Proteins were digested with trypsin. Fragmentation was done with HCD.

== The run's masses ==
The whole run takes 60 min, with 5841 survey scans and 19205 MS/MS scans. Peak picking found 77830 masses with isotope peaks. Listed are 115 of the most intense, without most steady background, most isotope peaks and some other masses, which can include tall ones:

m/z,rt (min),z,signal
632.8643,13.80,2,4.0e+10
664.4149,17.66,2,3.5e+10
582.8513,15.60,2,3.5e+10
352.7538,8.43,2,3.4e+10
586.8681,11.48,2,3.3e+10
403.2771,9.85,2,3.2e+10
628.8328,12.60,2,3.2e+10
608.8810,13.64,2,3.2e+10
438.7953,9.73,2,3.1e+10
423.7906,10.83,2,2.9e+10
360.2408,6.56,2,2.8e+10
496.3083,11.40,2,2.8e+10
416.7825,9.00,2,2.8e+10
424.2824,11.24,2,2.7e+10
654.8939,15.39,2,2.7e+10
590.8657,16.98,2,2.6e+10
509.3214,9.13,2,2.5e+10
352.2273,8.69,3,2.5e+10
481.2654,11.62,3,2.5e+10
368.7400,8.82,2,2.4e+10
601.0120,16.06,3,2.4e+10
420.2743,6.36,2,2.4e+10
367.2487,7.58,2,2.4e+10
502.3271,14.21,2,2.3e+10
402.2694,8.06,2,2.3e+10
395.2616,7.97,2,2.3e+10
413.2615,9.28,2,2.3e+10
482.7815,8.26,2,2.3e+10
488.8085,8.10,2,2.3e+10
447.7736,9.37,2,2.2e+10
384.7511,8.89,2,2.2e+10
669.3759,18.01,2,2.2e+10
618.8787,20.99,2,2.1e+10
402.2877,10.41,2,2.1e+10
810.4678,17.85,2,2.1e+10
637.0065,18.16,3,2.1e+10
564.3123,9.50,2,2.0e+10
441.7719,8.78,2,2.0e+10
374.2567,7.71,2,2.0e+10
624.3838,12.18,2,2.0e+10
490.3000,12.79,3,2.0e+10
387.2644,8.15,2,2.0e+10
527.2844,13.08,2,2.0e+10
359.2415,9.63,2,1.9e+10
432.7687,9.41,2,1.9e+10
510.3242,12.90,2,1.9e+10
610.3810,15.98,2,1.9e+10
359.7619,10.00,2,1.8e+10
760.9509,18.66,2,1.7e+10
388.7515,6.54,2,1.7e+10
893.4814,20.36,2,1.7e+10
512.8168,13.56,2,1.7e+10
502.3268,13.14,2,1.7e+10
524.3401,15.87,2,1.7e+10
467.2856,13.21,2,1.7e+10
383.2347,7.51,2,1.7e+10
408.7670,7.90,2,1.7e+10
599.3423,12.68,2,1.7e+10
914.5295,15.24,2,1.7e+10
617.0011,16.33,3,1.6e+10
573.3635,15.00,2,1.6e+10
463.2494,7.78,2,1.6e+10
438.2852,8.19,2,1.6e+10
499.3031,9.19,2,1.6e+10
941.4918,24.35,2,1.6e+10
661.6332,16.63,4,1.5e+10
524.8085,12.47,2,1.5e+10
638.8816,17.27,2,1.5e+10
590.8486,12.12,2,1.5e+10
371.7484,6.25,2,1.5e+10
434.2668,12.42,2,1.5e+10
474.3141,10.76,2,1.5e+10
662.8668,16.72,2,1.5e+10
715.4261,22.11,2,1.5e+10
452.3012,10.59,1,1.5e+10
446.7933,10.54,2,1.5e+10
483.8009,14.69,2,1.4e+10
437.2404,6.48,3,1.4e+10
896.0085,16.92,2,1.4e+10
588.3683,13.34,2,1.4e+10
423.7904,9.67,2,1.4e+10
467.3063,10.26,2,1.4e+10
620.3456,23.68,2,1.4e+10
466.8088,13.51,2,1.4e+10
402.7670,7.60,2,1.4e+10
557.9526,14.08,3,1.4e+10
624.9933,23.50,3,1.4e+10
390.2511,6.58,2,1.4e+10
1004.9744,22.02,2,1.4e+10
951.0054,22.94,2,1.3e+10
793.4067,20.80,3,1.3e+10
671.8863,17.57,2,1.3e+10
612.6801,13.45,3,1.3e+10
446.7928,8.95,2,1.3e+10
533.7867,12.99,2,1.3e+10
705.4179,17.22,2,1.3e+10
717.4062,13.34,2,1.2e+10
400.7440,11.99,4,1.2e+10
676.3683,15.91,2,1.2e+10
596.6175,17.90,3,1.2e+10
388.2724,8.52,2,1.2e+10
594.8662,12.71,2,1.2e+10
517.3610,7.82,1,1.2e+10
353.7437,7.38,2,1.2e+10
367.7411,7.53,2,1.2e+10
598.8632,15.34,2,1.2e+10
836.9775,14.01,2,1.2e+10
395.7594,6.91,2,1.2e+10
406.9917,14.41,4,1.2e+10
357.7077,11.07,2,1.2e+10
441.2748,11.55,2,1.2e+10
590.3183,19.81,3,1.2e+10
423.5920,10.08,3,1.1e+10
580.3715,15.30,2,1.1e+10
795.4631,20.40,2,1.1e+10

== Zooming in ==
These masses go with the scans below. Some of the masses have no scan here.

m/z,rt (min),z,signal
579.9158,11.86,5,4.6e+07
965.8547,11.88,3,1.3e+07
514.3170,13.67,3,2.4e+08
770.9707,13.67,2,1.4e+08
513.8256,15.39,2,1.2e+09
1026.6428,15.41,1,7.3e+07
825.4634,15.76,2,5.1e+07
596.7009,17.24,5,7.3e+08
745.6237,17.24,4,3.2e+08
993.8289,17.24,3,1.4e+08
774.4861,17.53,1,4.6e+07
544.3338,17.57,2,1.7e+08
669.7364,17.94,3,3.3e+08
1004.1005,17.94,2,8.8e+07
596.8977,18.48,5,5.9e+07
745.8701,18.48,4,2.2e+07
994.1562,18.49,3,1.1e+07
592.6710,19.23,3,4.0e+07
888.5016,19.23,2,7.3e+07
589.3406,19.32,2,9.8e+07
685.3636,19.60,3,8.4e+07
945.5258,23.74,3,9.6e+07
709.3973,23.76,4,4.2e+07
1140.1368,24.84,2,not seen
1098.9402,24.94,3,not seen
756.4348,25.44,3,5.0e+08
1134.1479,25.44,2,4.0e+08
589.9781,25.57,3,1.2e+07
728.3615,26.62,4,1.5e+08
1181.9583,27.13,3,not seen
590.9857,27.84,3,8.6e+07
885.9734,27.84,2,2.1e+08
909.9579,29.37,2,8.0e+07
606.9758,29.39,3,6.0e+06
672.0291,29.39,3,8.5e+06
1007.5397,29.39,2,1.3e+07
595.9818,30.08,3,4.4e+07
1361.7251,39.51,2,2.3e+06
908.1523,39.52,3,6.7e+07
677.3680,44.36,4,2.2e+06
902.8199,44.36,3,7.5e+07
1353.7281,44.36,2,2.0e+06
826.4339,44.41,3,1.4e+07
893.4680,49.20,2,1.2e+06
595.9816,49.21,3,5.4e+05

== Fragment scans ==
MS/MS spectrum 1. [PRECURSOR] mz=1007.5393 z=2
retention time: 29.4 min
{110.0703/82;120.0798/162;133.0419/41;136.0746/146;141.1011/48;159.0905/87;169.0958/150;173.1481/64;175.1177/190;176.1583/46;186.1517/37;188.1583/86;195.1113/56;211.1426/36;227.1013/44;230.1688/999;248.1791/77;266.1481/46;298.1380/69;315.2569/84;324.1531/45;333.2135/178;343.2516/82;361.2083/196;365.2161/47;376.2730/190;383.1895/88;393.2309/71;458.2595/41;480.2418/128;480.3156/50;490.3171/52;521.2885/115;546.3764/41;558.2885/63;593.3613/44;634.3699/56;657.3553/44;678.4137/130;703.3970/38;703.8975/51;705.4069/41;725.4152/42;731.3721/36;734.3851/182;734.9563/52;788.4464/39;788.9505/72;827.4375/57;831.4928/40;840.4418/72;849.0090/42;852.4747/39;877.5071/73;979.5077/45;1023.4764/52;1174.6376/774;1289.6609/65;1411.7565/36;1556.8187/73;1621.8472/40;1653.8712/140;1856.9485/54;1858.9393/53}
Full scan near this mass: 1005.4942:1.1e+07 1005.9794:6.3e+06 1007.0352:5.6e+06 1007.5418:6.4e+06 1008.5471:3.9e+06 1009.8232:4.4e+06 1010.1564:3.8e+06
Annotation: 120.0798 (imm F); 175.1177 (y1); 230.1688 (tag ion); 266.1481 (PPA internal); 298.1380 (PAE internal); 333.2135 (a1); 361.2083 (b1); 365.2161 (PPAV internal); 383.1895 (PAVD internal); 458.2595 (b2); 480.2418 (PPAVD internal); 558.2885 (PAELF internal); 657.3553 (PAELFV internal); 725.4152 (b5); 827.4375 (y15^2+); 840.4418 (b6); 877.5071 (y7); 1174.6376 (y10); 1289.6609 (y11); 1556.8187 (y14); 1653.8712 (y15)
Leading candidate: (tmt)-MPPAVDPAELFVLTER (90%)

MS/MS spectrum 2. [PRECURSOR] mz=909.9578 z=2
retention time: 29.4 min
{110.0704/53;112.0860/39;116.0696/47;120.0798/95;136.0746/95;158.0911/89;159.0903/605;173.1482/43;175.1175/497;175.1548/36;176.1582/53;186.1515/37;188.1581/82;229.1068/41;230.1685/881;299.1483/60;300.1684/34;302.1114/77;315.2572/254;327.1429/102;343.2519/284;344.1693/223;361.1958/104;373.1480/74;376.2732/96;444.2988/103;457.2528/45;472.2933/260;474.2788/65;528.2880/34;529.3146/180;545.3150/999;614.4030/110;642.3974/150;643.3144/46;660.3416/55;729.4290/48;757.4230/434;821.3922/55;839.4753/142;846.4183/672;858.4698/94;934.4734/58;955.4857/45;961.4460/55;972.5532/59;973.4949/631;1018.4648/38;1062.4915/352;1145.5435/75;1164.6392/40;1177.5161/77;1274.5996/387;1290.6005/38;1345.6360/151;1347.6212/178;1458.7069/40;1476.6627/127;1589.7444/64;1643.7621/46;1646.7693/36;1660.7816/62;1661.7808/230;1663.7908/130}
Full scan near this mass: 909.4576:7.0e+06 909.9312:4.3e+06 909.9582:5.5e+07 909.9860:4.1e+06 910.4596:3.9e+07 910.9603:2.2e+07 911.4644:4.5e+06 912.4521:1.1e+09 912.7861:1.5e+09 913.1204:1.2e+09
Annotation: 112.0860 (imm R-NH3); 158.0911 (y1-NH3); 159.0903 (imm W); 175.1175 (y1); 230.1685 (tag ion); 300.1684 (LW internal); 302.1114 (DW internal); 315.2572 (a1); 343.2519 (b1); 344.1693 (y2-NH3); 361.1958 (y2); 373.1480 (WDA internal); 444.2988 (a2); 457.2528 (y3-NH3); 472.2933 (b2); 474.2788 (y3); 528.2880 (y4-NH3); 529.3146 (b3); 545.3150 (y4); 614.4030 (a4); 642.3974 (b4); 643.3144 (y5-NH3); 660.3416 (y5); 729.4290 (a5); 757.4230 (b5); 846.4183 (y6); 858.4698 (b6); 955.4857 (b7-H2O); 961.4460 (y7); 973.4949 (b7); 1062.4915 (y8); 1177.5161 (y9); 1274.5996 (b9); 1290.6005 (y10); 1345.6360 (b10); 1347.6212 (y11); 1458.7069 (b11); 1476.6627 (y12)
Leading candidate: (tmt)-LEGLDTDWDALWR (99%)

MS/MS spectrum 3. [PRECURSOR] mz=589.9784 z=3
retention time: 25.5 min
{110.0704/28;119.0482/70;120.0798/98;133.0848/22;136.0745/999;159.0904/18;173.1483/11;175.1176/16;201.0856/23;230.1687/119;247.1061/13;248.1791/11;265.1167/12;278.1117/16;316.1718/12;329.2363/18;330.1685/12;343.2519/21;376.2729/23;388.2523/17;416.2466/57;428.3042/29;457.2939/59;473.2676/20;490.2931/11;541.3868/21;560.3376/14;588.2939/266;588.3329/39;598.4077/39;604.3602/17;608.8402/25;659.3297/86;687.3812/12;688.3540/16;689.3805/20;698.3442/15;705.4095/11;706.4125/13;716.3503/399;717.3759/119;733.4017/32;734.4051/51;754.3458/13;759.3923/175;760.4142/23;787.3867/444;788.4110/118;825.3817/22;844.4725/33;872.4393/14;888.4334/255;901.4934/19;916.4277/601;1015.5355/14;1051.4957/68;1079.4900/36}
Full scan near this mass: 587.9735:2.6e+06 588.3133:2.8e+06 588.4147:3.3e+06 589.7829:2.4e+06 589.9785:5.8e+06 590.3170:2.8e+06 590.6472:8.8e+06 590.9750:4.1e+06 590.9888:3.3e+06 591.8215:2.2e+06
Annotation: 120.0798 (imm F); 136.0745 (imm Y); 175.1176 (y1); 230.1687 (tag ion); 329.2363 (b1); 428.3042 (b2); 541.3868 (b3); 598.4077 (b4); 754.3458 (y6); 825.3817 (y7); 844.4725 (b6)
Leading candidate: (tmt)-VVIGMDVAAS(-h2o)EFYR (40%); alternatively (tmt)-VVIGMDVAASE(-h2o)FYR (25%)

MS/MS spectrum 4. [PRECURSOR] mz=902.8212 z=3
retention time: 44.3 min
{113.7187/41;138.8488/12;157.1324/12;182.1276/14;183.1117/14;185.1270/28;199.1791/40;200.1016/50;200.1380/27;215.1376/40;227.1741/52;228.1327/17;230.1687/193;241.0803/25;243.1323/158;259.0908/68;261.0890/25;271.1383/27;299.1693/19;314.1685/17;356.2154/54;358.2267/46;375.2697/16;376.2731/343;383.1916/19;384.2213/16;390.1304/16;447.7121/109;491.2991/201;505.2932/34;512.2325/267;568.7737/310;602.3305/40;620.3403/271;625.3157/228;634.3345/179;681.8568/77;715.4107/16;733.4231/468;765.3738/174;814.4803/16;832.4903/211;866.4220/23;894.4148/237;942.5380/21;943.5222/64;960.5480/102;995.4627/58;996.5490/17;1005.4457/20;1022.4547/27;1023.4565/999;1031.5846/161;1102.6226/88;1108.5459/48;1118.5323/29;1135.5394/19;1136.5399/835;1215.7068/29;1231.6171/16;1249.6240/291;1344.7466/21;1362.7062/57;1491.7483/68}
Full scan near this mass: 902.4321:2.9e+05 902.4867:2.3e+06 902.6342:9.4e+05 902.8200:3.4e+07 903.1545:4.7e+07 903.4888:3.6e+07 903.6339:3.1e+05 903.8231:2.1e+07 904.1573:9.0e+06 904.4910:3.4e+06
Annotation: 157.1324 (LA-CO internal); 185.1270 (LA internal); 199.1791 (LI-CO internal); 200.1016 (AQ internal); 200.1380 (QV-CO internal); 215.1376 (EL-CO internal); 227.1741 (LI internal); 228.1327 (QV internal); 230.1687 (tag ion); 241.0803 (EE-H2O internal); 243.1323 (EL internal); 259.0908 (EE internal); 261.0890 (EM internal); 271.1383 (AAQ internal); 299.1693 (AQV internal); 314.1685 (ELA internal); 356.2154 (ELI internal); 358.2267 (b1); 376.2731 (y1); 384.2213 (LAAQ internal); 390.1304 (EME internal); 491.2991 (y2); 505.2932 (b2); 602.3305 (y3-H2O); 620.3403 (y3); 634.3345 (b3); 715.4107 (y4-H2O); 733.4231 (y4); 765.3738 (b4); 814.4803 (y5-H2O); 832.4903 (y5); 866.4220 (a5); 894.4148 (b5); 942.5380 (y6-H2O); 943.5222 (y6-NH3); 960.5480 (y6); 995.4627 (a6); 1005.4457 (b6-H2O); 1023.4565 (b6); 1031.5846 (y7); 1102.6226 (y8); 1108.5459 (a7); 1118.5323 (b7-H2O); 1136.5399 (b7); 1215.7068 (y9); 1231.6171 (b8-H2O); 1249.6240 (b8); 1344.7466 (y10); 1362.7062 (b9); 1491.7483 (b10)
Leading candidate: (tmt)-QFEMEELILELAAQVLEDK(tmt) (99%)

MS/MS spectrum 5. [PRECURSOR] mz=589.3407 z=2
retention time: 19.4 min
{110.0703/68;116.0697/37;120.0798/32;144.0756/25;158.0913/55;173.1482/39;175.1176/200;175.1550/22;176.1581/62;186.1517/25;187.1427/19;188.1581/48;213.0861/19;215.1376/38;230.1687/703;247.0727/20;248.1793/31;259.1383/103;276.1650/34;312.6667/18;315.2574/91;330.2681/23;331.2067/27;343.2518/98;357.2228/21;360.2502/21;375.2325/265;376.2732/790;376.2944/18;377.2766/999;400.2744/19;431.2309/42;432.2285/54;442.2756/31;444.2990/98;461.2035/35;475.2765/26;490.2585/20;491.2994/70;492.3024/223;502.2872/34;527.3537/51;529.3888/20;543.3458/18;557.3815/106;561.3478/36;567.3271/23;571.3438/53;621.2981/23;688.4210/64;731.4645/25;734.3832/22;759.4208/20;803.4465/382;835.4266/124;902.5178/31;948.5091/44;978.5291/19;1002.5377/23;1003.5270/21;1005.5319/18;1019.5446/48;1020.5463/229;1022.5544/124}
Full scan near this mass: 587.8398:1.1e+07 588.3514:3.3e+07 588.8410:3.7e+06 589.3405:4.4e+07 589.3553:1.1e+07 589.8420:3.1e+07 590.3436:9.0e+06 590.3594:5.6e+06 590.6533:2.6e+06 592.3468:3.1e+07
Annotation: 158.0913 (y1-NH3); 175.1176 (y1); 230.1687 (tag ion); 259.1383 (y2-NH3); 276.1650 (y2); 315.2574 (a1); 343.2518 (b1); 357.2228 (y3-H2O); 375.2325 (y3); 444.2990 (b2); 461.2035 (TLMD internal); 490.2585 (y4); 529.3888 (a3); 557.3815 (b3); 621.2981 (y5); 688.4210 (b4); 734.3832 (y6); 803.4465 (b5); 835.4266 (y7); 902.5178 (b6)
Leading candidate: (tmt)-ITLMDVTR (99%)

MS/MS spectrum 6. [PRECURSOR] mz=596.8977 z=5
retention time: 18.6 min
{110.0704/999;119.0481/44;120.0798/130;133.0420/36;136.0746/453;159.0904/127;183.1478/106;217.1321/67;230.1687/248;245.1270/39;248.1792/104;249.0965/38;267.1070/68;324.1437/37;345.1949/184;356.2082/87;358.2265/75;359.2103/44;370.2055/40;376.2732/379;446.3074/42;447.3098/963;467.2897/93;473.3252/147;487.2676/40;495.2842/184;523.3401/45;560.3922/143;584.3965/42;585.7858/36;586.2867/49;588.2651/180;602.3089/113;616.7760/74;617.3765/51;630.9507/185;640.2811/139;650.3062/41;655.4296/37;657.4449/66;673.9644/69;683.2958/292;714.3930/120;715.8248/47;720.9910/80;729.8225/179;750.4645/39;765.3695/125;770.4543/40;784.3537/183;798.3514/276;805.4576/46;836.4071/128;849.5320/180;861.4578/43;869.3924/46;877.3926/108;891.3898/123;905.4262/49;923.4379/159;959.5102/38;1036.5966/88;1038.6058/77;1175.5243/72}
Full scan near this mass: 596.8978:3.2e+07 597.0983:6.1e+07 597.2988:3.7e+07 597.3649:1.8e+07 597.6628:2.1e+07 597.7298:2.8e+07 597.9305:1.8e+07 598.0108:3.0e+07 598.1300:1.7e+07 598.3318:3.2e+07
Annotation: 110.0704 (imm H); 136.0746 (imm Y); 159.0904 (imm W); 230.1687 (tag ion); 249.0965 (EH-H2O internal); 267.1070 (EH internal); 324.1437 (HW internal); 359.2103 (b1); 376.2732 (y1); 447.3098 (y2); 560.3922 (y3); 588.2651 (b8^2+); 602.3089 (b3); 616.7760 (b9^2+); 640.2811 (b14^3+); 657.4449 (y4); 683.2958 (b15^3+); 720.9910 (b16^3+); 729.8225 (b11^2+); 765.3695 (b4); 798.3514 (b12^2+); 836.4071 (b5); 891.3898 (b13^2+); 905.4262 (b6-H2O); 923.4379 (b6); 1175.5243 (b8)
Leading candidate: (tmt)-EWGYASHN(deam)GPEHWHELYPIAK(tmt) (98%)

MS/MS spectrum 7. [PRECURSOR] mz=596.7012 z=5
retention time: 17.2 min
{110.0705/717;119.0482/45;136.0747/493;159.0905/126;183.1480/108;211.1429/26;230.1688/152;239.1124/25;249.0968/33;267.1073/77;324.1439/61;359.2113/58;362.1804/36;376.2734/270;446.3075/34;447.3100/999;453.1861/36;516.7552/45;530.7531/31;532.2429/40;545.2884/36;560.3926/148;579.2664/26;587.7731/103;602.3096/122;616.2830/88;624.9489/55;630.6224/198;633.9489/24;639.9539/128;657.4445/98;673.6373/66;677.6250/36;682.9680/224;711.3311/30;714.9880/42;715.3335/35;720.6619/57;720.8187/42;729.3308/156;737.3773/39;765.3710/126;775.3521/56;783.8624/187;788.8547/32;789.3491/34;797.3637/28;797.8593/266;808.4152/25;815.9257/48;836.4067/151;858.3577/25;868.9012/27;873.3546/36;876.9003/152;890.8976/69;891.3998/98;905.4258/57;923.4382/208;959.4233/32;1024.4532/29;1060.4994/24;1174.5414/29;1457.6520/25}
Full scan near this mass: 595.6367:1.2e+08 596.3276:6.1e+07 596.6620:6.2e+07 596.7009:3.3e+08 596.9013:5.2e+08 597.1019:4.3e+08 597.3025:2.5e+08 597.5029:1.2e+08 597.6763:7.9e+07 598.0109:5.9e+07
Compared with scan 6, this peptide measures about 0.98 Da lighter. The peaks in common include scan 6's b3, b4, b5, b6, y1, y2, y3 and y4. Moved by the same mass, divided by the ion's charge: scan 6's b8 to 1174.5414, b8^2+ to 587.7731, b9^2+ to 616.2830, b11^2+ to 729.3308, b12^2+ to 797.8593.
Annotation: 110.0705 (imm H); 136.0747 (imm Y); 159.0905 (imm W); 183.1480 (PI-CO internal); 211.1429 (PI internal); 230.1688 (tag ion); 239.1124 (EH-CO internal); 249.0968 (EH-H2O internal); 267.1073 (EH internal); 324.1439 (HW internal); 359.2113 (b1); 376.2734 (y1); 447.3100 (y2); 453.1861 (EHW internal); 530.7531 (b7^2+); 532.2429 (b12^3+); 545.2884 (b2); 560.3926 (y3); 587.7731 (b8^2+); 602.3096 (b3); 616.2830 (b9^2+); 639.9539 (b14^3+); 657.4445 (y4); 682.9680 (b15^3+); 720.6619 (b16^3+); 720.8187 (b11-NH3^2+); 729.3308 (b11^2+); 737.3773 (a4); 765.3710 (b4); 788.8547 (b12-H2O^2+); 789.3491 (b12-NH3^2+); 797.8593 (b12^2+); 808.4152 (a5); 836.4067 (b5); 890.8976 (b13^2+); 891.3998 (b13^2+ isotope); 905.4258 (b6-H2O); 923.4382 (b6); 959.4233 (b14^2+); 1060.4994 (b7); 1174.5414 (b8); 1457.6520 (b11)
Leading candidate: (tmt)-EWGYASHNGPEHWHELYPIAK(tmt) (99%)

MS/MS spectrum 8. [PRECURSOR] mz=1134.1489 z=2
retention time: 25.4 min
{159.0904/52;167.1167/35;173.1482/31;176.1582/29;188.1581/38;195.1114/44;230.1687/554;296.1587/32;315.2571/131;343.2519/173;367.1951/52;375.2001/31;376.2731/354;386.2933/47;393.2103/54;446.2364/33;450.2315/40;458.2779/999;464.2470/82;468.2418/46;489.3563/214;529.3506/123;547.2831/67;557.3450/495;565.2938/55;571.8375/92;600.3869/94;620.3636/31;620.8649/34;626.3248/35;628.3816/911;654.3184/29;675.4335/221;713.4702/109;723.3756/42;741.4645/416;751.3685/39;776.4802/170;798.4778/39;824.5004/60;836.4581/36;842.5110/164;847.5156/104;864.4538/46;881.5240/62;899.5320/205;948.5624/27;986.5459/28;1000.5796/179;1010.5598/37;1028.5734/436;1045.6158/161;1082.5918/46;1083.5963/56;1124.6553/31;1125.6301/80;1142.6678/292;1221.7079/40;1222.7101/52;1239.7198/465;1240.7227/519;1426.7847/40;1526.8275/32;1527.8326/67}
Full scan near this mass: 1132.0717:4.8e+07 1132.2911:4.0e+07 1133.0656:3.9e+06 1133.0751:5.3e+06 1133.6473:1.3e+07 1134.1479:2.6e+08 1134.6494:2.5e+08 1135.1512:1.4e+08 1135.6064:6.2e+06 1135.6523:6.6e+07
Annotation: 159.0904 (imm W); 167.1167 (PP-CO internal); 195.1114 (PP internal); 230.1687 (tag ion); 296.1587 (PPT internal); 315.2571 (a1); 343.2519 (b1); 367.1951 (PPTA internal); 376.2731 (y1); 393.2103 (PPPT internal); 458.2779 (b2); 464.2470 (PPPTA internal); 468.2418 (PPTAT internal); 489.3563 (y2); 529.3506 (a3); 557.3450 (b3); 565.2938 (PPPTAT internal); 571.8375 (y8^2+); 600.3869 (a4); 620.3636 (y9^2+); 620.8649 (y9^2+ isotope); 628.3816 (b4); 654.3184 (PPTATW internal); 675.4335 (y3); 713.4702 (a5); 741.4645 (b5); 776.4802 (y4); 824.5004 (b6-H2O); 842.5110 (b6); 847.5156 (y5); 881.5240 (b7-H2O); 899.5320 (b7); 948.5624 (y6); 1000.5796 (a8); 1010.5598 (b8-H2O); 1028.5734 (b8); 1045.6158 (y7); 1124.6553 (y8-H2O); 1125.6301 (b9); 1142.6678 (y8); 1221.7079 (y9-H2O); 1222.7101 (y9-H2O isotope); 1239.7198 (y9); 1240.7227 (y9 isotope); 1526.8275 (y12)
Leading candidate: (tmt)-LDVAITGEPPPTATWLK(tmt) (99%)

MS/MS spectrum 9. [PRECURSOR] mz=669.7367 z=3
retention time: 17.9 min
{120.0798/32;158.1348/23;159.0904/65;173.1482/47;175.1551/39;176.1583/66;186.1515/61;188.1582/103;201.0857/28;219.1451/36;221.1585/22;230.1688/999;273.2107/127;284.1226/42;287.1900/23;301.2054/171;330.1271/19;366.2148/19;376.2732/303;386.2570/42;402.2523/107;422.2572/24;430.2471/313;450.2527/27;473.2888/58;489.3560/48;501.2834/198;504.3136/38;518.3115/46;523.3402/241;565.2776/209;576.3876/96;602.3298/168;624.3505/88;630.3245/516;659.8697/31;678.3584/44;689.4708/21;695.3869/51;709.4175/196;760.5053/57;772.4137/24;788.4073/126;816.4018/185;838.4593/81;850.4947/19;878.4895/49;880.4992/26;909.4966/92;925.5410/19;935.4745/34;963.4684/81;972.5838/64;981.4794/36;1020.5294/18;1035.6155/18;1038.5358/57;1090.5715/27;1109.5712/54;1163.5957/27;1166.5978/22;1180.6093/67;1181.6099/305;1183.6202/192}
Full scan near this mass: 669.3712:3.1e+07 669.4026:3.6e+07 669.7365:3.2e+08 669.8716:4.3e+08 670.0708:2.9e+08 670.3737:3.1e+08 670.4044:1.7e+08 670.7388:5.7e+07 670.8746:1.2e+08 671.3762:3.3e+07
Annotation: 230.1688 (tag ion); 287.1900 (b1); 376.2732 (y1); 422.2572 (a2); 450.2527 (b2); 489.3560 (y2); 518.3115 (b5^2+); 565.2776 (b3); 576.3876 (y3); 624.3505 (b7^2+); 659.8697 (b8^2+); 678.3584 (b4); 689.4708 (y4); 760.5053 (y5); 972.5838 (y7); 1035.6155 (b5)
Leading candidate: (tmt)-GYDLK(tmt)PDAISIK(tmt) (99%)

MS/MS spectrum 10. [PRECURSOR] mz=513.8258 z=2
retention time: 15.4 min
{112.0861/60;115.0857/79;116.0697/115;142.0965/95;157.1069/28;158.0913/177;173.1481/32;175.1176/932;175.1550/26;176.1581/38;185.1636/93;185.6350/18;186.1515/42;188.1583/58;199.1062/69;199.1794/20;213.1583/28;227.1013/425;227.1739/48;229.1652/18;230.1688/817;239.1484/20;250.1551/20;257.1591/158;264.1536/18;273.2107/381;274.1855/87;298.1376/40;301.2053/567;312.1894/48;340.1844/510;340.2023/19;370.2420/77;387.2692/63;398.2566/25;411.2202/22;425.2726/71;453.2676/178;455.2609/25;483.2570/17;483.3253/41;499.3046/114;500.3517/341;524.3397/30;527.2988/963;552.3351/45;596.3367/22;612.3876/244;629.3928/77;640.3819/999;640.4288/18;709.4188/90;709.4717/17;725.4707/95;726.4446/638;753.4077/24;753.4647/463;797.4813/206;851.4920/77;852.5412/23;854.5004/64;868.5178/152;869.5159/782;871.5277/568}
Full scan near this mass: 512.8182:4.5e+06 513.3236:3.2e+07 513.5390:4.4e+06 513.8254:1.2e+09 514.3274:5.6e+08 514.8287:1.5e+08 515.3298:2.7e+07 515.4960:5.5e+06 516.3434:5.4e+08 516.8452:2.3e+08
Annotation: 112.0861 (imm R-NH3); 157.1069 (y1-H2O); 158.0913 (y1-NH3); 175.1176 (y1); 185.1636 (LV-CO internal); 199.1062 (PE-CO internal); 199.1794 (IL-CO internal); 213.1583 (LV internal); 227.1013 (PE internal); 227.1739 (IL internal); 230.1688 (tag ion); 257.1591 (y2-NH3); 273.2107 (a1); 274.1855 (y2); 301.2053 (b1); 340.1844 (PEI internal); 370.2420 (y3-NH3); 387.2692 (y3); 398.2566 (b2); 453.2676 (PEIL internal); 483.3253 (y4-NH3); 499.3046 (a3); 500.3517 (y4); 527.2988 (b3); 552.3351 (PEILV internal); 612.3876 (a4); 629.3928 (y5); 640.3819 (b4); 709.4188 (y6-NH3); 725.4707 (a5); 726.4446 (y6); 753.4647 (b5)
Leading candidate: (tmt)-APEILVR (99%)

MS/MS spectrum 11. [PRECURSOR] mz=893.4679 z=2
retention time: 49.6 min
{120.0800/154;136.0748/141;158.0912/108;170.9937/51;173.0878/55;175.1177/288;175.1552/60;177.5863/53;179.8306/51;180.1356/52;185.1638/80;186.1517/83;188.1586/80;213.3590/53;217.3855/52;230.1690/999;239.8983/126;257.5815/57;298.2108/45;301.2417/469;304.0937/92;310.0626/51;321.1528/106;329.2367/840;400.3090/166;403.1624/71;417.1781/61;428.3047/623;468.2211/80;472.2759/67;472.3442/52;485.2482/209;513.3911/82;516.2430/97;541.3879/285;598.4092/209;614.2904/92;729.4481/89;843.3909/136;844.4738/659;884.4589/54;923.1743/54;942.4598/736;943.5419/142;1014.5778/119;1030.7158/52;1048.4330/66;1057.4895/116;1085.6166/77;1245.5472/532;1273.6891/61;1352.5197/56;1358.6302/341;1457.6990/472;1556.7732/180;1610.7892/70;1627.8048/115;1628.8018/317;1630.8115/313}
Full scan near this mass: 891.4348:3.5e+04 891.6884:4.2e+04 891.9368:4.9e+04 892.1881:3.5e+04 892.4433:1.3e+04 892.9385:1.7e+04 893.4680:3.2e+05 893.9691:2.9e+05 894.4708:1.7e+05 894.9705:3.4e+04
Annotation: 120.0800 (imm F); 136.0748 (imm Y); 158.0912 (y1-NH3); 175.1177 (y1); 230.1690 (tag ion); 301.2417 (a1); 304.0937 (GMD internal); 321.1528 (y2-NH3); 329.2367 (b1); 400.3090 (a2); 403.1624 (GMDV internal); 417.1781 (IGMD internal); 428.3047 (b2); 468.2211 (y3-NH3); 485.2482 (y3); 513.3911 (a3); 541.3879 (b3); 598.4092 (b4); 614.2904 (y4); 729.4481 (b5); 843.3909 (y7); 844.4738 (b6); 884.4589 (p-H2O^2+); 942.4598 (y8); 943.5419 (b7); 1014.5778 (b8); 1057.4895 (y9); 1085.6166 (b9); 1245.5472 (y11); 1358.6302 (y12); 1457.6990 (y13)
Leading candidate: (tmt)-VVIGMDVAASEFYR (99%)

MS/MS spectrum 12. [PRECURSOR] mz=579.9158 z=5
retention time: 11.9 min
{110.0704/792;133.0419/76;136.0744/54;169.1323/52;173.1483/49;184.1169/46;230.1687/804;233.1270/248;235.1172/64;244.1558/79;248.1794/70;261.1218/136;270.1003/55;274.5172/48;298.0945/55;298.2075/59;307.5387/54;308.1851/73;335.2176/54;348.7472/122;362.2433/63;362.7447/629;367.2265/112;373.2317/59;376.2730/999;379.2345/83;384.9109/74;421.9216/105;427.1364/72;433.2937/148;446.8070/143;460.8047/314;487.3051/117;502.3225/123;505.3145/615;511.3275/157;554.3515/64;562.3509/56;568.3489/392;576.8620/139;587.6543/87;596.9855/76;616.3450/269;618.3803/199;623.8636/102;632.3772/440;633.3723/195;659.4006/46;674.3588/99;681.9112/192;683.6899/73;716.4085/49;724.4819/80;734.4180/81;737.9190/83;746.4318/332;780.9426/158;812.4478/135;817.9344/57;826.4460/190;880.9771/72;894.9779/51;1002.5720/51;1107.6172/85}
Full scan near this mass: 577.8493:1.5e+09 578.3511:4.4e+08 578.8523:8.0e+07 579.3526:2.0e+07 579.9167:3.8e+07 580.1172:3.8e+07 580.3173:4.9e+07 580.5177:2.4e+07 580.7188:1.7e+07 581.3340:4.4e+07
Annotation: 110.0704 (imm H); 133.0419 (imm C(cam)); 136.0744 (imm Y); 184.1169 (b1^2+); 230.1687 (tag ion); 233.1270 (PY-CO internal); 235.1172 (HP internal); 244.1558 (y2-H2O^2+); 261.1218 (PY internal); 270.1003 (C(cam)H-CO internal); 274.5172 (b3^3+); 298.0945 (C(cam)H internal); 307.5387 (b4^3+); 308.1851 (y3-H2O^2+); 362.7447 (b2^2+); 367.2265 (b1); 376.2730 (y1); 379.2345 (b6^3+); 421.9216 (b7^3+); 427.1364 (EC(cam)H internal); 460.8047 (b4^2+); 487.3051 (y2-H2O); 502.3225 (b5-H2O^2+); 505.3145 (y2); 511.3275 (b5^2+); 568.3489 (b6^2+); 596.9855 (b11^3+); 616.3450 (y3-NH3); 623.8636 (b7-NH3^2+); 632.3772 (b7^2+); 633.3723 (y3); 681.9112 (b8^2+); 683.6899 (b13^3+); 716.4085 (y4-H2O); 724.4819 (b2); 734.4180 (y4); 737.9190 (b9-NH3^2+); 746.4318 (b9^2+); 817.9344 (b10-NH3^2+); 826.4460 (b10^2+); 894.9779 (b11^2+); 1107.6172 (y7)
Leading candidate: (tmt)-HK(tmt)PVTNQVEC(cam)HPYLTQEK(tmt) (99%)

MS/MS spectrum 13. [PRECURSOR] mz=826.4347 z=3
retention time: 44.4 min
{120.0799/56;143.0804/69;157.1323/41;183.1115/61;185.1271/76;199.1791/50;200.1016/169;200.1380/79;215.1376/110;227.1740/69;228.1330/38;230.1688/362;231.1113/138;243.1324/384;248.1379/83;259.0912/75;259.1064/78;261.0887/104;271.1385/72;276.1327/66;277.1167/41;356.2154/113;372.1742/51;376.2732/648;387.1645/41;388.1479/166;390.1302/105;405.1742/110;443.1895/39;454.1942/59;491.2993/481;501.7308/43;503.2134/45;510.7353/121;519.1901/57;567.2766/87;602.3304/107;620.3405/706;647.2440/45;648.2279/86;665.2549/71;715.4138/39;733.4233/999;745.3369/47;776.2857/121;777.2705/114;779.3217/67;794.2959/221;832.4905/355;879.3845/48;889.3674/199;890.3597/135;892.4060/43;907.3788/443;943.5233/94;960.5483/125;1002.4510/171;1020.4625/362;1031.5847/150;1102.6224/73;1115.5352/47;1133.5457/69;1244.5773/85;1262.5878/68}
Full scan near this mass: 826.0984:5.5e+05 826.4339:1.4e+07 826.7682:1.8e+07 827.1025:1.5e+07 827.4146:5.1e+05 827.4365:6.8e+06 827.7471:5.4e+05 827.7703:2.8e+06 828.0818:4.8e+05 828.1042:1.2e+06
Compared with scan 4, the neutral mass is about 229.16 Da lighter. The peaks in common include that scan's y1, y2, y3, y4, y5, y6, y7 and y8. Moved by the same mass: that scan's b2 to 276.1327, b3 to 405.1742, b5 to 665.2549, b6 to 794.2959, b7 to 907.3788.
Annotation: 120.0799 (imm F); 143.0804 (AA internal); 157.1323 (LA-CO internal); 185.1271 (LA internal); 199.1791 (LI-CO internal); 200.1016 (AQ internal); 200.1380 (QV-CO internal); 215.1376 (EL-CO internal); 227.1740 (LI internal); 228.1330 (QV internal); 230.1688 (tag ion); 243.1324 (EL internal); 248.1379 (a2); 259.0912 (EE internal); 259.1064 (b2-NH3); 261.0887 (EM internal); 271.1385 (AAQ internal); 276.1327 (b2); 277.1167 (FE internal); 356.2154 (ELI internal); 372.1742 (EEL internal); 376.2732 (y1); 387.1645 (b3-H2O); 388.1479 (b3-NH3); 390.1302 (EME internal); 405.1742 (b3); 491.2993 (y2); 503.2134 (MEEL internal); 519.1901 (b4-NH3); 602.3304 (y3-H2O); 620.3405 (y3); 647.2440 (b5-H2O); 648.2279 (b5-NH3); 665.2549 (b5); 715.4138 (y4-H2O); 733.4233 (y4); 776.2857 (b6-H2O); 777.2705 (b6-NH3); 794.2959 (b6); 832.4905 (y5); 879.3845 (a7); 889.3674 (b7-H2O); 890.3597 (b7-NH3); 907.3788 (b7); 943.5233 (y6-NH3); 960.5483 (y6); 1002.4510 (b8-H2O); 1020.4625 (b8); 1031.5847 (y7); 1102.6224 (y8); 1115.5352 (b9-H2O); 1133.5457 (b9); 1244.5773 (b10-H2O); 1262.5878 (b10)
Leading candidate: QFEMEELILELAAQVLEDK(tmt) (99%)

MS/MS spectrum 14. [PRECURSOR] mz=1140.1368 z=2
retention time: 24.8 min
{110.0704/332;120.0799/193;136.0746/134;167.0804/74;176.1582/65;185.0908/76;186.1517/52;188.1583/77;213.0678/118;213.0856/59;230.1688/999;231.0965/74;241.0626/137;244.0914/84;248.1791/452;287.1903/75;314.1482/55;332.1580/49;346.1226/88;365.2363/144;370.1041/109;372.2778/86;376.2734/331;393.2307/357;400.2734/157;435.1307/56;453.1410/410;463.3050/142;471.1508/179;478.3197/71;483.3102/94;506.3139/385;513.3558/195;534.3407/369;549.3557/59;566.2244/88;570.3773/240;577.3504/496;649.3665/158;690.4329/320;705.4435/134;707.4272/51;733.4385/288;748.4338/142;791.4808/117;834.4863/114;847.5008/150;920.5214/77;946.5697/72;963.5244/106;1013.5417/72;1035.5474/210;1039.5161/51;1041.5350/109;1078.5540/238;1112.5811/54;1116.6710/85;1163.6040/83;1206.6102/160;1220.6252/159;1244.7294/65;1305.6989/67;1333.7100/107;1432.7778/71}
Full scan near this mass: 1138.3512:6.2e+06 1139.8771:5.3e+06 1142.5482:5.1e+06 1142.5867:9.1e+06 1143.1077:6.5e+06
Annotation: 136.0746 (imm Y); 213.0856 (TE-H2O internal); 230.1688 (tag ion); 231.0965 (TE internal); 244.0914 (DQ internal); 346.1226 (TED internal); 365.2363 (a1); 376.2734 (y1); 393.2307 (b1); 463.3050 (y2); 478.3197 (a2); 506.3139 (b2); 534.3407 (y3); 549.3557 (a3); 577.3504 (b3); 649.3665 (y4); 690.4329 (b4); 748.4338 (y5); 791.4808 (b5); 847.5008 (y6); 920.5214 (b6); 946.5697 (y7); 1035.5474 (b7); 1116.6710 (y9); 1163.6040 (b8); 1220.6252 (b9); 1244.7294 (y10); 1333.7100 (b10); 1432.7778 (b11)
Leading candidate: (tmt)-YLALTEDQGLVVVDASK(tmt) (99%)

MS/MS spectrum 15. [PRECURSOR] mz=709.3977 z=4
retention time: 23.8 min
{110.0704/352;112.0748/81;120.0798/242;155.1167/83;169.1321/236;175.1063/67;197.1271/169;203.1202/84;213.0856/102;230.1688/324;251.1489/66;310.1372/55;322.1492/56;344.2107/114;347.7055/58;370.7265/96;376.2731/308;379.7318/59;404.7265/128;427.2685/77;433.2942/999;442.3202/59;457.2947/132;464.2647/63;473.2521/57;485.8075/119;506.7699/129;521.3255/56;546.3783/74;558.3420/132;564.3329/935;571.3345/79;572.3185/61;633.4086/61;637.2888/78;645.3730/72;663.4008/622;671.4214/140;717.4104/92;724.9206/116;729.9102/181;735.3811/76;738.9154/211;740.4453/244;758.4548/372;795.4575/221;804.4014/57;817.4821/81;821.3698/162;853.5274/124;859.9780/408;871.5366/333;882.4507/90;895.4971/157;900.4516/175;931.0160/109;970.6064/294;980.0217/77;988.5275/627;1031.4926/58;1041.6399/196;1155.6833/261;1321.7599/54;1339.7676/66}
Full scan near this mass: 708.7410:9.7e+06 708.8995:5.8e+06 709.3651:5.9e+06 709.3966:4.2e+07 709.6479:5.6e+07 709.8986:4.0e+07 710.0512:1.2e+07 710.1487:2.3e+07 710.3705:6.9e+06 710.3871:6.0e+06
Annotation: 110.0704 (imm H); 169.1321 (PV-CO internal); 197.1271 (PV internal); 213.0856 (DP internal); 230.1688 (tag ion); 251.1489 (HL internal); 322.1492 (PSH internal); 344.2107 (b1); 376.2731 (y1); 433.2942 (y2); 457.2947 (b2); 558.3420 (b3); 564.3329 (y3); 663.4008 (y4); 671.4214 (b4); 729.9102 (b12-H2O^2+); 738.9154 (b12^2+); 740.4453 (b5-H2O); 758.4548 (b5); 795.4575 (b13^2+); 853.5274 (b6-H2O); 859.9780 (b14^2+); 871.5366 (b6); 895.4971 (b15^2+); 931.0160 (b16^2+); 970.6064 (b7); 980.0217 (b17-NH3^2+); 988.5275 (b17^2+); 1041.6399 (b8); 1155.6833 (b9); 1321.7599 (b11-H2O); 1339.7676 (b11)
Leading candidate: (tmt)-NITLSLVANPSHLEAADPVVMGK(tmt) (99%)

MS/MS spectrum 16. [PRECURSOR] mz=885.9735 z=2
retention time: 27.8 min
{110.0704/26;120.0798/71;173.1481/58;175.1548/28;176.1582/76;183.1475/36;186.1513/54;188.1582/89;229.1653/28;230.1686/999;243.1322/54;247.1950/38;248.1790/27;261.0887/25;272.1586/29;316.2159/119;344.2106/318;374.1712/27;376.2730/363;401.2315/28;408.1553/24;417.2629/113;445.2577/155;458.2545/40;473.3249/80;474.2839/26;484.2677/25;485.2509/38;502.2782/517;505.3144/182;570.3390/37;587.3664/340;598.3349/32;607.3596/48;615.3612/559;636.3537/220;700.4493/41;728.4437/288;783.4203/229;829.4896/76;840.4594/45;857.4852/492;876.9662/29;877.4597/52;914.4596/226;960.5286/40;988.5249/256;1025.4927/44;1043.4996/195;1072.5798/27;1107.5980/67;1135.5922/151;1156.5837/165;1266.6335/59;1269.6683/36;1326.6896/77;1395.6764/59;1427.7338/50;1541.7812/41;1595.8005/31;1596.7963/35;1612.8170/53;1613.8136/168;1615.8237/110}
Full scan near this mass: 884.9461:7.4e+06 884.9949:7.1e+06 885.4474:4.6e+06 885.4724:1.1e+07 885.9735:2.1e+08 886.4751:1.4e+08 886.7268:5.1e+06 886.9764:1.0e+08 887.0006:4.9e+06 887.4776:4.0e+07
Annotation: 120.0798 (imm F); 230.1686 (tag ion); 243.1322 (IE internal); 261.0887 (EM internal); 272.1586 (TGI internal); 316.2159 (a1); 344.2106 (b1); 374.1712 (IEM internal); 376.2730 (y1); 408.1553 (EMF internal); 417.2629 (a2); 445.2577 (b2); 474.2839 (a3); 484.2677 (b3-H2O); 485.2509 (b3-NH3); 502.2782 (b3); 505.3144 (y2); 587.3664 (a4); 598.3349 (b4-NH3); 615.3612 (b4); 636.3537 (y3); 700.4493 (a5); 728.4437 (b5); 783.4203 (y4); 829.4896 (a6); 840.4594 (b6-NH3); 857.4852 (b6); 876.9662 (p-H2O^2+); 877.4597 (p-NH3^2+); 914.4596 (y5); 960.5286 (a7); 988.5249 (b7); 1025.4927 (y6-H2O); 1043.4996 (y6); 1107.5980 (a8); 1135.5922 (b8); 1156.5837 (y7); 1266.6335 (b9); 1269.6683 (y8); 1326.6896 (y9); 1395.6764 (b10); 1427.7338 (y10)
Leading candidate: (tmt)-NTGIIEMFMEK(tmt) (99%)

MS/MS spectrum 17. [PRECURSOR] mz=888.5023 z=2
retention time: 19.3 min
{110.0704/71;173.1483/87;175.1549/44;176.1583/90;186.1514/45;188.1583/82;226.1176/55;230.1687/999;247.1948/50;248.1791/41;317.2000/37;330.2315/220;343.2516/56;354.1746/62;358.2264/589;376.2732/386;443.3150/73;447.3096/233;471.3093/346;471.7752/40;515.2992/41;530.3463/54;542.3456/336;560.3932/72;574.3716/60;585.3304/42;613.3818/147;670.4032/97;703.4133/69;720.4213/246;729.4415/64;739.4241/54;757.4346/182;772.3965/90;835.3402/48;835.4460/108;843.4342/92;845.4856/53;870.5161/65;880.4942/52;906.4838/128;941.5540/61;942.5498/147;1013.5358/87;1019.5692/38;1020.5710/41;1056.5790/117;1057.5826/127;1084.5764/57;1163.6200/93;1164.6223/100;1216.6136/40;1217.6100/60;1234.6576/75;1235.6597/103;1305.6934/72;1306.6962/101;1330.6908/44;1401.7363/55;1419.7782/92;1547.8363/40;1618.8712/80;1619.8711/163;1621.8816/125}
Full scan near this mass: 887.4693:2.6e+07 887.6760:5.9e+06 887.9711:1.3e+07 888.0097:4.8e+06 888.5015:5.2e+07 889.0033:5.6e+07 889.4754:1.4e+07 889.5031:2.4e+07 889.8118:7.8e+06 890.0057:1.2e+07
Annotation: 230.1687 (tag ion); 330.2315 (a1); 358.2264 (b1); 376.2732 (y1); 443.3150 (a2); 447.3096 (y2); 471.3093 (b2); 542.3456 (b3); 560.3932 (y3); 613.3818 (b4); 670.4032 (b5); 720.4213 (y4); 729.4415 (a6); 739.4241 (b6-H2O); 757.4346 (b6); 835.4460 (y5); 870.5161 (b7); 906.4838 (y6); 941.5540 (b8); 1019.5692 (y7); 1020.5710 (y7 isotope); 1056.5790 (b9); 1057.5826 (b9 isotope); 1163.6200 (y9); 1164.6223 (y9 isotope); 1216.6136 (b10); 1217.6100 (b10 isotope); 1234.6576 (y10); 1235.6597 (y10 isotope); 1305.6934 (y11); 1306.6962 (y11 isotope)
Leading candidate: (tmt)-QLAAGSIADC(cam)LAK(tmt) (99%)
Further peaks fit a co-eluting peptide: (tmt)-DAVAGEAVAAPQQWVPPSSPTK(tmt) [z=3] - 515.2992 (b3); 574.3716 (y3); 772.3965 (b6); 843.4342 (b7); 845.4856 (y6); 1013.5358 (b9); 1084.5764 (b10)

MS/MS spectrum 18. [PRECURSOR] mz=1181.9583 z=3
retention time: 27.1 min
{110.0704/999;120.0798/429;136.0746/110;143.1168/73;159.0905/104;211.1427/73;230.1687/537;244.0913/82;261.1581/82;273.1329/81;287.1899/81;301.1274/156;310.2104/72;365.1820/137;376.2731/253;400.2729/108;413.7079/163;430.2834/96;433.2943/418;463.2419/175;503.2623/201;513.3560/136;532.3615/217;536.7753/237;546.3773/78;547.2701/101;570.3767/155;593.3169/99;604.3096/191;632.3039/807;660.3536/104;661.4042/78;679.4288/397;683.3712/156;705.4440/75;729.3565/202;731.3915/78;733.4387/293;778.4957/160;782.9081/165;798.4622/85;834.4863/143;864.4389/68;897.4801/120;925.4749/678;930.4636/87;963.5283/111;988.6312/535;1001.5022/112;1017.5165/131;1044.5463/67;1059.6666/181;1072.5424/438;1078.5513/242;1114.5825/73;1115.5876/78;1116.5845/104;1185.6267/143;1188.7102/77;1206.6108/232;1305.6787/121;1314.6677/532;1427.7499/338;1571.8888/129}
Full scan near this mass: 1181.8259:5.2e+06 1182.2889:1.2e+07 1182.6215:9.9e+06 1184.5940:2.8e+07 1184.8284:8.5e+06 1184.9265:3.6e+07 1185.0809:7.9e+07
Annotation: 110.0704 (imm H); 120.0798 (imm F); 136.0746 (imm Y); 211.1427 (PL internal); 230.1687 (tag ion); 261.1581 (FL internal); 273.1329 (HY-CO internal); 287.1899 (b1); 301.1274 (HY internal); 310.2104 (PLV internal); 376.2731 (y1); 433.2943 (y2); 503.2623 (b3); 532.3615 (y3); 604.3096 (a4); 632.3039 (b4); 679.4288 (y4); 683.3712 (PPVFLE internal); 729.3565 (b5); 778.4957 (y5); 782.9081 (b12^2+); 864.4389 (b13^2+); 897.4801 (a7); 925.4749 (b7); 988.6312 (y7); 1044.5463 (a8); 1059.6666 (y8); 1072.5424 (b8); 1185.6267 (b9); 1188.7102 (y9); 1314.6677 (b10); 1427.7499 (b11); 1571.8888 (y13)
Leading candidate: (tmt)-GSEEPPVFLEIHYTGSPNATEAPLVFVGK(tmt) (99%)

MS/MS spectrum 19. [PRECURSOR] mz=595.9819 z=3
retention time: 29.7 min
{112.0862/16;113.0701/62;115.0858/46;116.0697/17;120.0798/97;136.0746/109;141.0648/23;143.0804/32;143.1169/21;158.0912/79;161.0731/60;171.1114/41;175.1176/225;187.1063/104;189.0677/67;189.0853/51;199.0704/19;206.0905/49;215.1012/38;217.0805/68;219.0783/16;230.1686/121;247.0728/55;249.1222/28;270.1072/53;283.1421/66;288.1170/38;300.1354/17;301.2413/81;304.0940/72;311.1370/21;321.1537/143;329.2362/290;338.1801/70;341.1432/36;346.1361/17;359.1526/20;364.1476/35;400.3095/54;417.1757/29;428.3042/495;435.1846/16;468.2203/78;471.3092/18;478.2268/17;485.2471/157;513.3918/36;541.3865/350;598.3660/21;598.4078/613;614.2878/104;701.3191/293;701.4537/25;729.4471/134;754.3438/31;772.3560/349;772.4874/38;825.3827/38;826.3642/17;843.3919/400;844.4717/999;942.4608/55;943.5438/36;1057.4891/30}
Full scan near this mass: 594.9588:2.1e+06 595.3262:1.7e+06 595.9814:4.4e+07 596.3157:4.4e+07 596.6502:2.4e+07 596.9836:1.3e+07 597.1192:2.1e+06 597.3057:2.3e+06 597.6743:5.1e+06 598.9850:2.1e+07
The same neutral mass as scan 11, at another charge, but 20 min earlier. Recurring here: that scan's b6, b7, y1, y3, y4, y7, y8 and y9.
Annotation: 112.0862 (imm R-NH3); 115.0858 (AA-CO internal); 120.0798 (imm F); 136.0746 (imm Y); 143.0804 (AA internal); 143.1169 (IG-CO internal); 158.0912 (y1-NH3); 161.0731 (GM-CO internal); 171.1114 (IG internal); 175.1176 (y1); 187.1063 (DV-CO internal); 189.0677 (GM internal); 189.0853 (SE-CO internal); 199.0704 (SE-H2O internal); 215.1012 (DV internal); 217.0805 (SE internal); 219.0783 (MD-CO internal); 230.1686 (tag ion); 247.0728 (MD internal); 270.1072 (ASE-H2O internal); 283.1421 (FY-CO internal); 288.1170 (ASE internal); 301.2413 (a1); 304.0940 (GMD internal); 311.1370 (FY internal); 321.1537 (y2-NH3); 329.2362 (b1); 338.1801 (y2); 346.1361 (SEF-H2O internal); 359.1526 (AASE internal); 364.1476 (SEF internal); 400.3095 (a2); 417.1757 (IGMD internal); 428.3042 (b2); 435.1846 (ASEF internal); 468.2203 (y3-NH3); 485.2471 (y3); 513.3918 (a3); 541.3865 (b3); 598.4078 (b4); 614.2878 (y4); 701.3191 (y5); 701.4537 (a5); 729.4471 (b5); 754.3438 (y6-H2O); 772.3560 (y6); 825.3827 (y7-H2O); 826.3642 (y7-NH3); 843.3919 (y7); 844.4717 (b6); 942.4608 (y8); 943.5438 (b7); 1057.4891 (y9)
Leading candidate: (tmt)-VVIGMDVAASEFYR (99%)

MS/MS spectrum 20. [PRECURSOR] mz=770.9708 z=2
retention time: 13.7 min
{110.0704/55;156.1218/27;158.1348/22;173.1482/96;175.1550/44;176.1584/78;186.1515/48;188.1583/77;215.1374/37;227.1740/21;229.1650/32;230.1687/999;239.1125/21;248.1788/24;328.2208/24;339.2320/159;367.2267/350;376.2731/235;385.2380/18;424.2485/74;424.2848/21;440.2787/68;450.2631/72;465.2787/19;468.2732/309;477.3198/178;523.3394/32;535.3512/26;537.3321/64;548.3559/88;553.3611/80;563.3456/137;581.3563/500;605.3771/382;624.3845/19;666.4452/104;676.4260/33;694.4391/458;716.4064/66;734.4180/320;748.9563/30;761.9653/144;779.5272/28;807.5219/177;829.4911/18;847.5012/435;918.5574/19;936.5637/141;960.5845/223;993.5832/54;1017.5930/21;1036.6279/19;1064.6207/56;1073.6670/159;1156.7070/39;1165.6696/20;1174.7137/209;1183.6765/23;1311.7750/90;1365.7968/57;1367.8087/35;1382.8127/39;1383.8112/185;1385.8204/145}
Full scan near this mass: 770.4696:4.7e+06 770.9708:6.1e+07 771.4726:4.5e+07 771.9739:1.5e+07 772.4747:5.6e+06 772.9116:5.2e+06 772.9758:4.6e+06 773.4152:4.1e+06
Annotation: 110.0704 (imm H); 215.1374 (TL internal); 227.1740 (LI internal); 230.1687 (tag ion); 328.2208 (TLI internal); 339.2320 (a1); 367.2267 (b1); 376.2731 (y1); 440.2787 (a2); 450.2631 (b2-H2O); 468.2732 (b2); 477.3198 (y2); 537.3321 (y8^2+); 548.3559 (y3); 553.3611 (a3); 563.3456 (b3-H2O); 581.3563 (b3); 605.3771 (y4); 666.4452 (a4); 676.4260 (b4-H2O); 694.4391 (b4); 716.4064 (y5-H2O); 734.4180 (y5); 761.9653 (p-H2O^2+); 779.5272 (a5); 807.5219 (b5); 829.4911 (y6-H2O); 847.5012 (y6); 918.5574 (b6-H2O); 936.5637 (b6); 960.5845 (y7); 993.5832 (b7); 1036.6279 (a8); 1064.6207 (b8); 1073.6670 (y8); 1156.7070 (y9-H2O); 1165.6696 (b9); 1174.7137 (y9)
Leading candidate: (tmt)-HTLIIEGATK(tmt) (99%)

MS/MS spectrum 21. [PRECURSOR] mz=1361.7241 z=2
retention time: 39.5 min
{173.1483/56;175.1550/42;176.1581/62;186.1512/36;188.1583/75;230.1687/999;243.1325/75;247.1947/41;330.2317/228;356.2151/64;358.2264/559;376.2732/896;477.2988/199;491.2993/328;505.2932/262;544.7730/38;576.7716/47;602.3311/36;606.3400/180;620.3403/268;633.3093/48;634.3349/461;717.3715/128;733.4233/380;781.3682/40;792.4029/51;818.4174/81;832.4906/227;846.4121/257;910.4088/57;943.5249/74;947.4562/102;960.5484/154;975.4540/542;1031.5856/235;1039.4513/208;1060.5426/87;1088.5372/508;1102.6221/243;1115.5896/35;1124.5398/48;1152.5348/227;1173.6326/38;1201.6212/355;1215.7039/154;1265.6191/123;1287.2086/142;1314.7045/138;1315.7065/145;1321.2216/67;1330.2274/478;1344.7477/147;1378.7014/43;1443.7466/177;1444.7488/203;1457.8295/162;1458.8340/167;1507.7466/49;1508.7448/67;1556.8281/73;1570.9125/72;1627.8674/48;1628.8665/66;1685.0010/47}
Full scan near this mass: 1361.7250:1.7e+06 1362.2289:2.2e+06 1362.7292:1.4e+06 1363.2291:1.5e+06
Against scan 4, the neutral mass is about 15.99 Da heavier. Shared peaks include that scan's y3, y4, y5, y6, y7, y8, y9 and y10. Moved by the same mass: that scan's b4 to 781.3682, b5 to 910.4088, b6 to 1039.4513, b7 to 1152.5348, b8 to 1265.6191.
Annotation: 230.1687 (tag ion); 243.1325 (EL internal); 330.2317 (a1); 356.2151 (ELI internal); 358.2264 (b1); 376.2732 (y1); 477.2988 (a2); 491.2993 (y2); 505.2932 (b2); 602.3311 (y3-H2O); 606.3400 (a3); 620.3403 (y3); 634.3349 (b3); 717.3715 (b4-CH4SO); 733.4233 (y4); 781.3682 (b4); 832.4906 (y5); 846.4121 (b5-CH4SO); 910.4088 (b5); 943.5249 (y6-NH3); 960.5484 (y6); 975.4540 (b6-CH4SO); 1031.5856 (y7); 1039.4513 (b6); 1088.5372 (b7-CH4SO); 1102.6221 (y8); 1124.5398 (a7); 1152.5348 (b7); 1201.6212 (b8-CH4SO); 1215.7039 (y9); 1265.6191 (b8); 1314.7045 (b9-CH4SO); 1315.7065 (b9-CH4SO isotope); 1344.7477 (y10); 1378.7014 (b9); 1443.7466 (b10-CH4SO); 1444.7488 (b10-CH4SO isotope); 1457.8295 (y11); 1458.8340 (y11 isotope); 1507.7466 (b10); 1508.7448 (b10 isotope); 1556.8281 (b11-CH4SO); 1570.9125 (y12); 1627.8674 (b12-CH4SO); 1628.8665 (b12-CH4SO isotope)
Leading candidate: (tmt)-QFEM(ox)EELILELAAQVLEDK(tmt) (99%)

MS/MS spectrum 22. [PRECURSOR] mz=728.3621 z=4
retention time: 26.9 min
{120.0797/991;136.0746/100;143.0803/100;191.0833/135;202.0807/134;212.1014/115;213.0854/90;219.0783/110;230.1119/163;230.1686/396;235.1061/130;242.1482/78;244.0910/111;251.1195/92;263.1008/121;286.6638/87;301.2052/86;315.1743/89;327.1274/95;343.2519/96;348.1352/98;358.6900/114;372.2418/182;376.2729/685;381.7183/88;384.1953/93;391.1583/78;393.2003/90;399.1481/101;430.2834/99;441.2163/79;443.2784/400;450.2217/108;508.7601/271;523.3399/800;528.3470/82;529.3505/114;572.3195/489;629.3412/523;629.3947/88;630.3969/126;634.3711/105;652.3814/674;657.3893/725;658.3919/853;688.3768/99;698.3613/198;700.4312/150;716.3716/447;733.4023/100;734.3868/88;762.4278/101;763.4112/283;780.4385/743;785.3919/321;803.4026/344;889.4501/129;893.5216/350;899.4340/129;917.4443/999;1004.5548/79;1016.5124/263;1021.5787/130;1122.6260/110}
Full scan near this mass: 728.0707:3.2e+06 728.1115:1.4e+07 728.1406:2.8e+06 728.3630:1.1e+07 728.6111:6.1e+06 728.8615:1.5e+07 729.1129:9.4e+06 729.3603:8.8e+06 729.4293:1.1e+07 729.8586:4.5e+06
Annotation: 120.0797 (imm F); 143.0803 (AA internal); 202.0807 (SN internal); 212.1014 (QT-H2O internal); 230.1119 (QT internal); 230.1686 (tag ion); 235.1061 (FS internal); 242.1482 (QI internal); 244.0910 (DQ internal); 263.1008 (FD internal); 301.2052 (b1); 372.2418 (b2); 376.2729 (y1); 381.7183 (y4-H2O^2+); 391.1583 (FDQ internal); 443.2784 (b3); 523.3399 (y2); 572.3195 (b4); 629.3412 (b5); 634.3711 (y3-H2O); 652.3814 (y3); 688.3768 (a6); 698.3613 (b6-H2O); 716.3716 (b6); 762.4278 (y4-H2O); 763.4112 (y4-NH3); 780.4385 (y4); 785.3919 (b7-H2O); 803.4026 (b7); 889.4501 (a8); 893.5216 (y5); 899.4340 (b8-H2O); 917.4443 (b8); 1004.5548 (y6-NH3); 1016.5124 (b9); 1021.5787 (y6); 1122.6260 (y7)
Leading candidate: (tmt)-AAAEGSSNVFSM(ox)FDQTQIQEFK(tmt) via the M+1 peak (90%)

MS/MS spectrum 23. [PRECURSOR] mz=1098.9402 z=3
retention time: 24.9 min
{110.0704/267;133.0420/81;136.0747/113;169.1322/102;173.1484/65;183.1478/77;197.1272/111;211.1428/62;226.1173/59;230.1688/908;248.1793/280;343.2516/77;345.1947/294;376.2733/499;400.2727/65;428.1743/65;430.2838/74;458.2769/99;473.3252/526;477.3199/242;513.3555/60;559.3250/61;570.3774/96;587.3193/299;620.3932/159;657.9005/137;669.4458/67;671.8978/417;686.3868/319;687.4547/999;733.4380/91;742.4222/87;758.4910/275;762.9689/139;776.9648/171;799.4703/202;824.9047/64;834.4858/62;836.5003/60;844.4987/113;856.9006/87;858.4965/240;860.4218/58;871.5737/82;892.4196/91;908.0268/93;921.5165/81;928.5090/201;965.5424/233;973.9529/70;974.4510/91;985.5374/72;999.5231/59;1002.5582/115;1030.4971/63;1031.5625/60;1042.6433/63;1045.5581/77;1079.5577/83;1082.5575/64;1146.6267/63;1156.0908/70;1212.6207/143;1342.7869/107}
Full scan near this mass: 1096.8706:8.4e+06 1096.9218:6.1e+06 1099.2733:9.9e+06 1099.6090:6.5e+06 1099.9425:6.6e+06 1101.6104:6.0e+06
Annotation: 133.0420 (imm C(cam)); 136.0747 (imm Y); 183.1478 (PI-CO internal); 211.1428 (PI internal); 230.1688 (tag ion); 345.1947 (b1); 376.2733 (y1); 430.2838 (a2); 458.2769 (b2); 477.3199 (y2); 559.3250 (a3); 587.3193 (b3); 669.4458 (y4-H2O); 671.8978 (b8^2+); 686.3868 (b4); 687.4547 (y4); 758.4910 (y5); 776.9648 (b10^2+); 799.4703 (b5); 858.4965 (b11^2+); 871.5737 (y6); 908.0268 (b12^2+); 928.5090 (b6); 965.5424 (b13^2+); 985.5374 (b7); 1042.6433 (y8); 1045.5581 (b14^2+); 1146.6267 (y16-H2O^2+); 1212.6207 (b17^2+); 1342.7869 (b8)
Leading candidate: (tmt)-DIEVLEGK(tmt)PIYVDC(cam)YGNLAPLTK(tmt) (99%)

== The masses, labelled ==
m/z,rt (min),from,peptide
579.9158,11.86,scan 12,(tmt)-HK(tmt)PVTNQVEC(cam)HPYLTQEK(tmt)
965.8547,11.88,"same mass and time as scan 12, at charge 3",(tmt)-HK(tmt)PVTNQVEC(cam)HPYLTQEK(tmt)
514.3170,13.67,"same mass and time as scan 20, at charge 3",(tmt)-HTLIIEGATK(tmt)
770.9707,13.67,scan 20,(tmt)-HTLIIEGATK(tmt)
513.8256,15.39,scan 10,(tmt)-APEILVR
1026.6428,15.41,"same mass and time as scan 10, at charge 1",(tmt)-APEILVR
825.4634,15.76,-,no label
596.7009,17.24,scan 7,(tmt)-EWGYASHNGPEHWHELYPIAK(tmt)
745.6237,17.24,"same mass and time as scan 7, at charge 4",(tmt)-EWGYASHNGPEHWHELYPIAK(tmt)
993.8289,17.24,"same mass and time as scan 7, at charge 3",(tmt)-EWGYASHNGPEHWHELYPIAK(tmt)
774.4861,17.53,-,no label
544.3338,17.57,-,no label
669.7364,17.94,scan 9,(tmt)-GYDLK(tmt)PDAISIK(tmt)
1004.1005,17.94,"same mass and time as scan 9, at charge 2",(tmt)-GYDLK(tmt)PDAISIK(tmt)
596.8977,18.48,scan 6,(tmt)-EWGYASHN(deam)GPEHWHELYPIAK(tmt)
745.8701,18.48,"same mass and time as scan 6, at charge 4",(tmt)-EWGYASHN(deam)GPEHWHELYPIAK(tmt)
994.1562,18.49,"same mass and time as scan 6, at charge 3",(tmt)-EWGYASHN(deam)GPEHWHELYPIAK(tmt)
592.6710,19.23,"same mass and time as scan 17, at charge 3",(tmt)-QLAAGSIADC(cam)LAK(tmt)
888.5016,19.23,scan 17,(tmt)-QLAAGSIADC(cam)LAK(tmt)
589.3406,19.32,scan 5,(tmt)-ITLMDVTR
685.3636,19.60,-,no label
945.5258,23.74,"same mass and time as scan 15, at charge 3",(tmt)-NITLSLVANPSHLEAADPVVMGK(tmt)
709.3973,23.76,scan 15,(tmt)-NITLSLVANPSHLEAADPVVMGK(tmt)
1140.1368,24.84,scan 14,(tmt)-YLALTEDQGLVVVDASK(tmt)
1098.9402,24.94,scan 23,(tmt)-DIEVLEGK(tmt)PIYVDC(cam)YGNLAPLTK(tmt)
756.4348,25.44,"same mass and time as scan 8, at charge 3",(tmt)-LDVAITGEPPPTATWLK(tmt)
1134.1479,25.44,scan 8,(tmt)-LDVAITGEPPPTATWLK(tmt)
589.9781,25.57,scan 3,(tmt)-VVIGMDVAAS(-h2o)EFYR (only a guess)
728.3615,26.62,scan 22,(tmt)-AAAEGSSNVFSM(ox)FDQTQIQEFK(tmt) via the M+1 peak
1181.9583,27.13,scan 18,(tmt)-GSEEPPVFLEIHYTGSPNATEAPLVFVGK(tmt)
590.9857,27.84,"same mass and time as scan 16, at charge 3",(tmt)-NTGIIEMFMEK(tmt)
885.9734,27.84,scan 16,(tmt)-NTGIIEMFMEK(tmt)
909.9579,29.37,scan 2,(tmt)-LEGLDTDWDALWR
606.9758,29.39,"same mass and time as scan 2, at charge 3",(tmt)-LEGLDTDWDALWR
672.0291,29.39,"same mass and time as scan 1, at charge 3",(tmt)-MPPAVDPAELFVLTER
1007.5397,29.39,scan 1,(tmt)-MPPAVDPAELFVLTER
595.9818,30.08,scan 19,(tmt)-VVIGMDVAASEFYR
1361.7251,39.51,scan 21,(tmt)-QFEM(ox)EELILELAAQVLEDK(tmt)
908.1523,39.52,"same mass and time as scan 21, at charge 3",(tmt)-QFEM(ox)EELILELAAQVLEDK(tmt)
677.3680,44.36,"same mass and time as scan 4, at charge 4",(tmt)-QFEMEELILELAAQVLEDK(tmt)
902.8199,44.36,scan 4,(tmt)-QFEMEELILELAAQVLEDK(tmt)
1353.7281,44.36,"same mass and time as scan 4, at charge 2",(tmt)-QFEMEELILELAAQVLEDK(tmt)
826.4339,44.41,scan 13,QFEMEELILELAAQVLEDK(tmt)
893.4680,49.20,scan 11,(tmt)-VVIGMDVAASEFYR
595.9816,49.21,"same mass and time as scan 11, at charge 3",(tmt)-VVIGMDVAASEFYR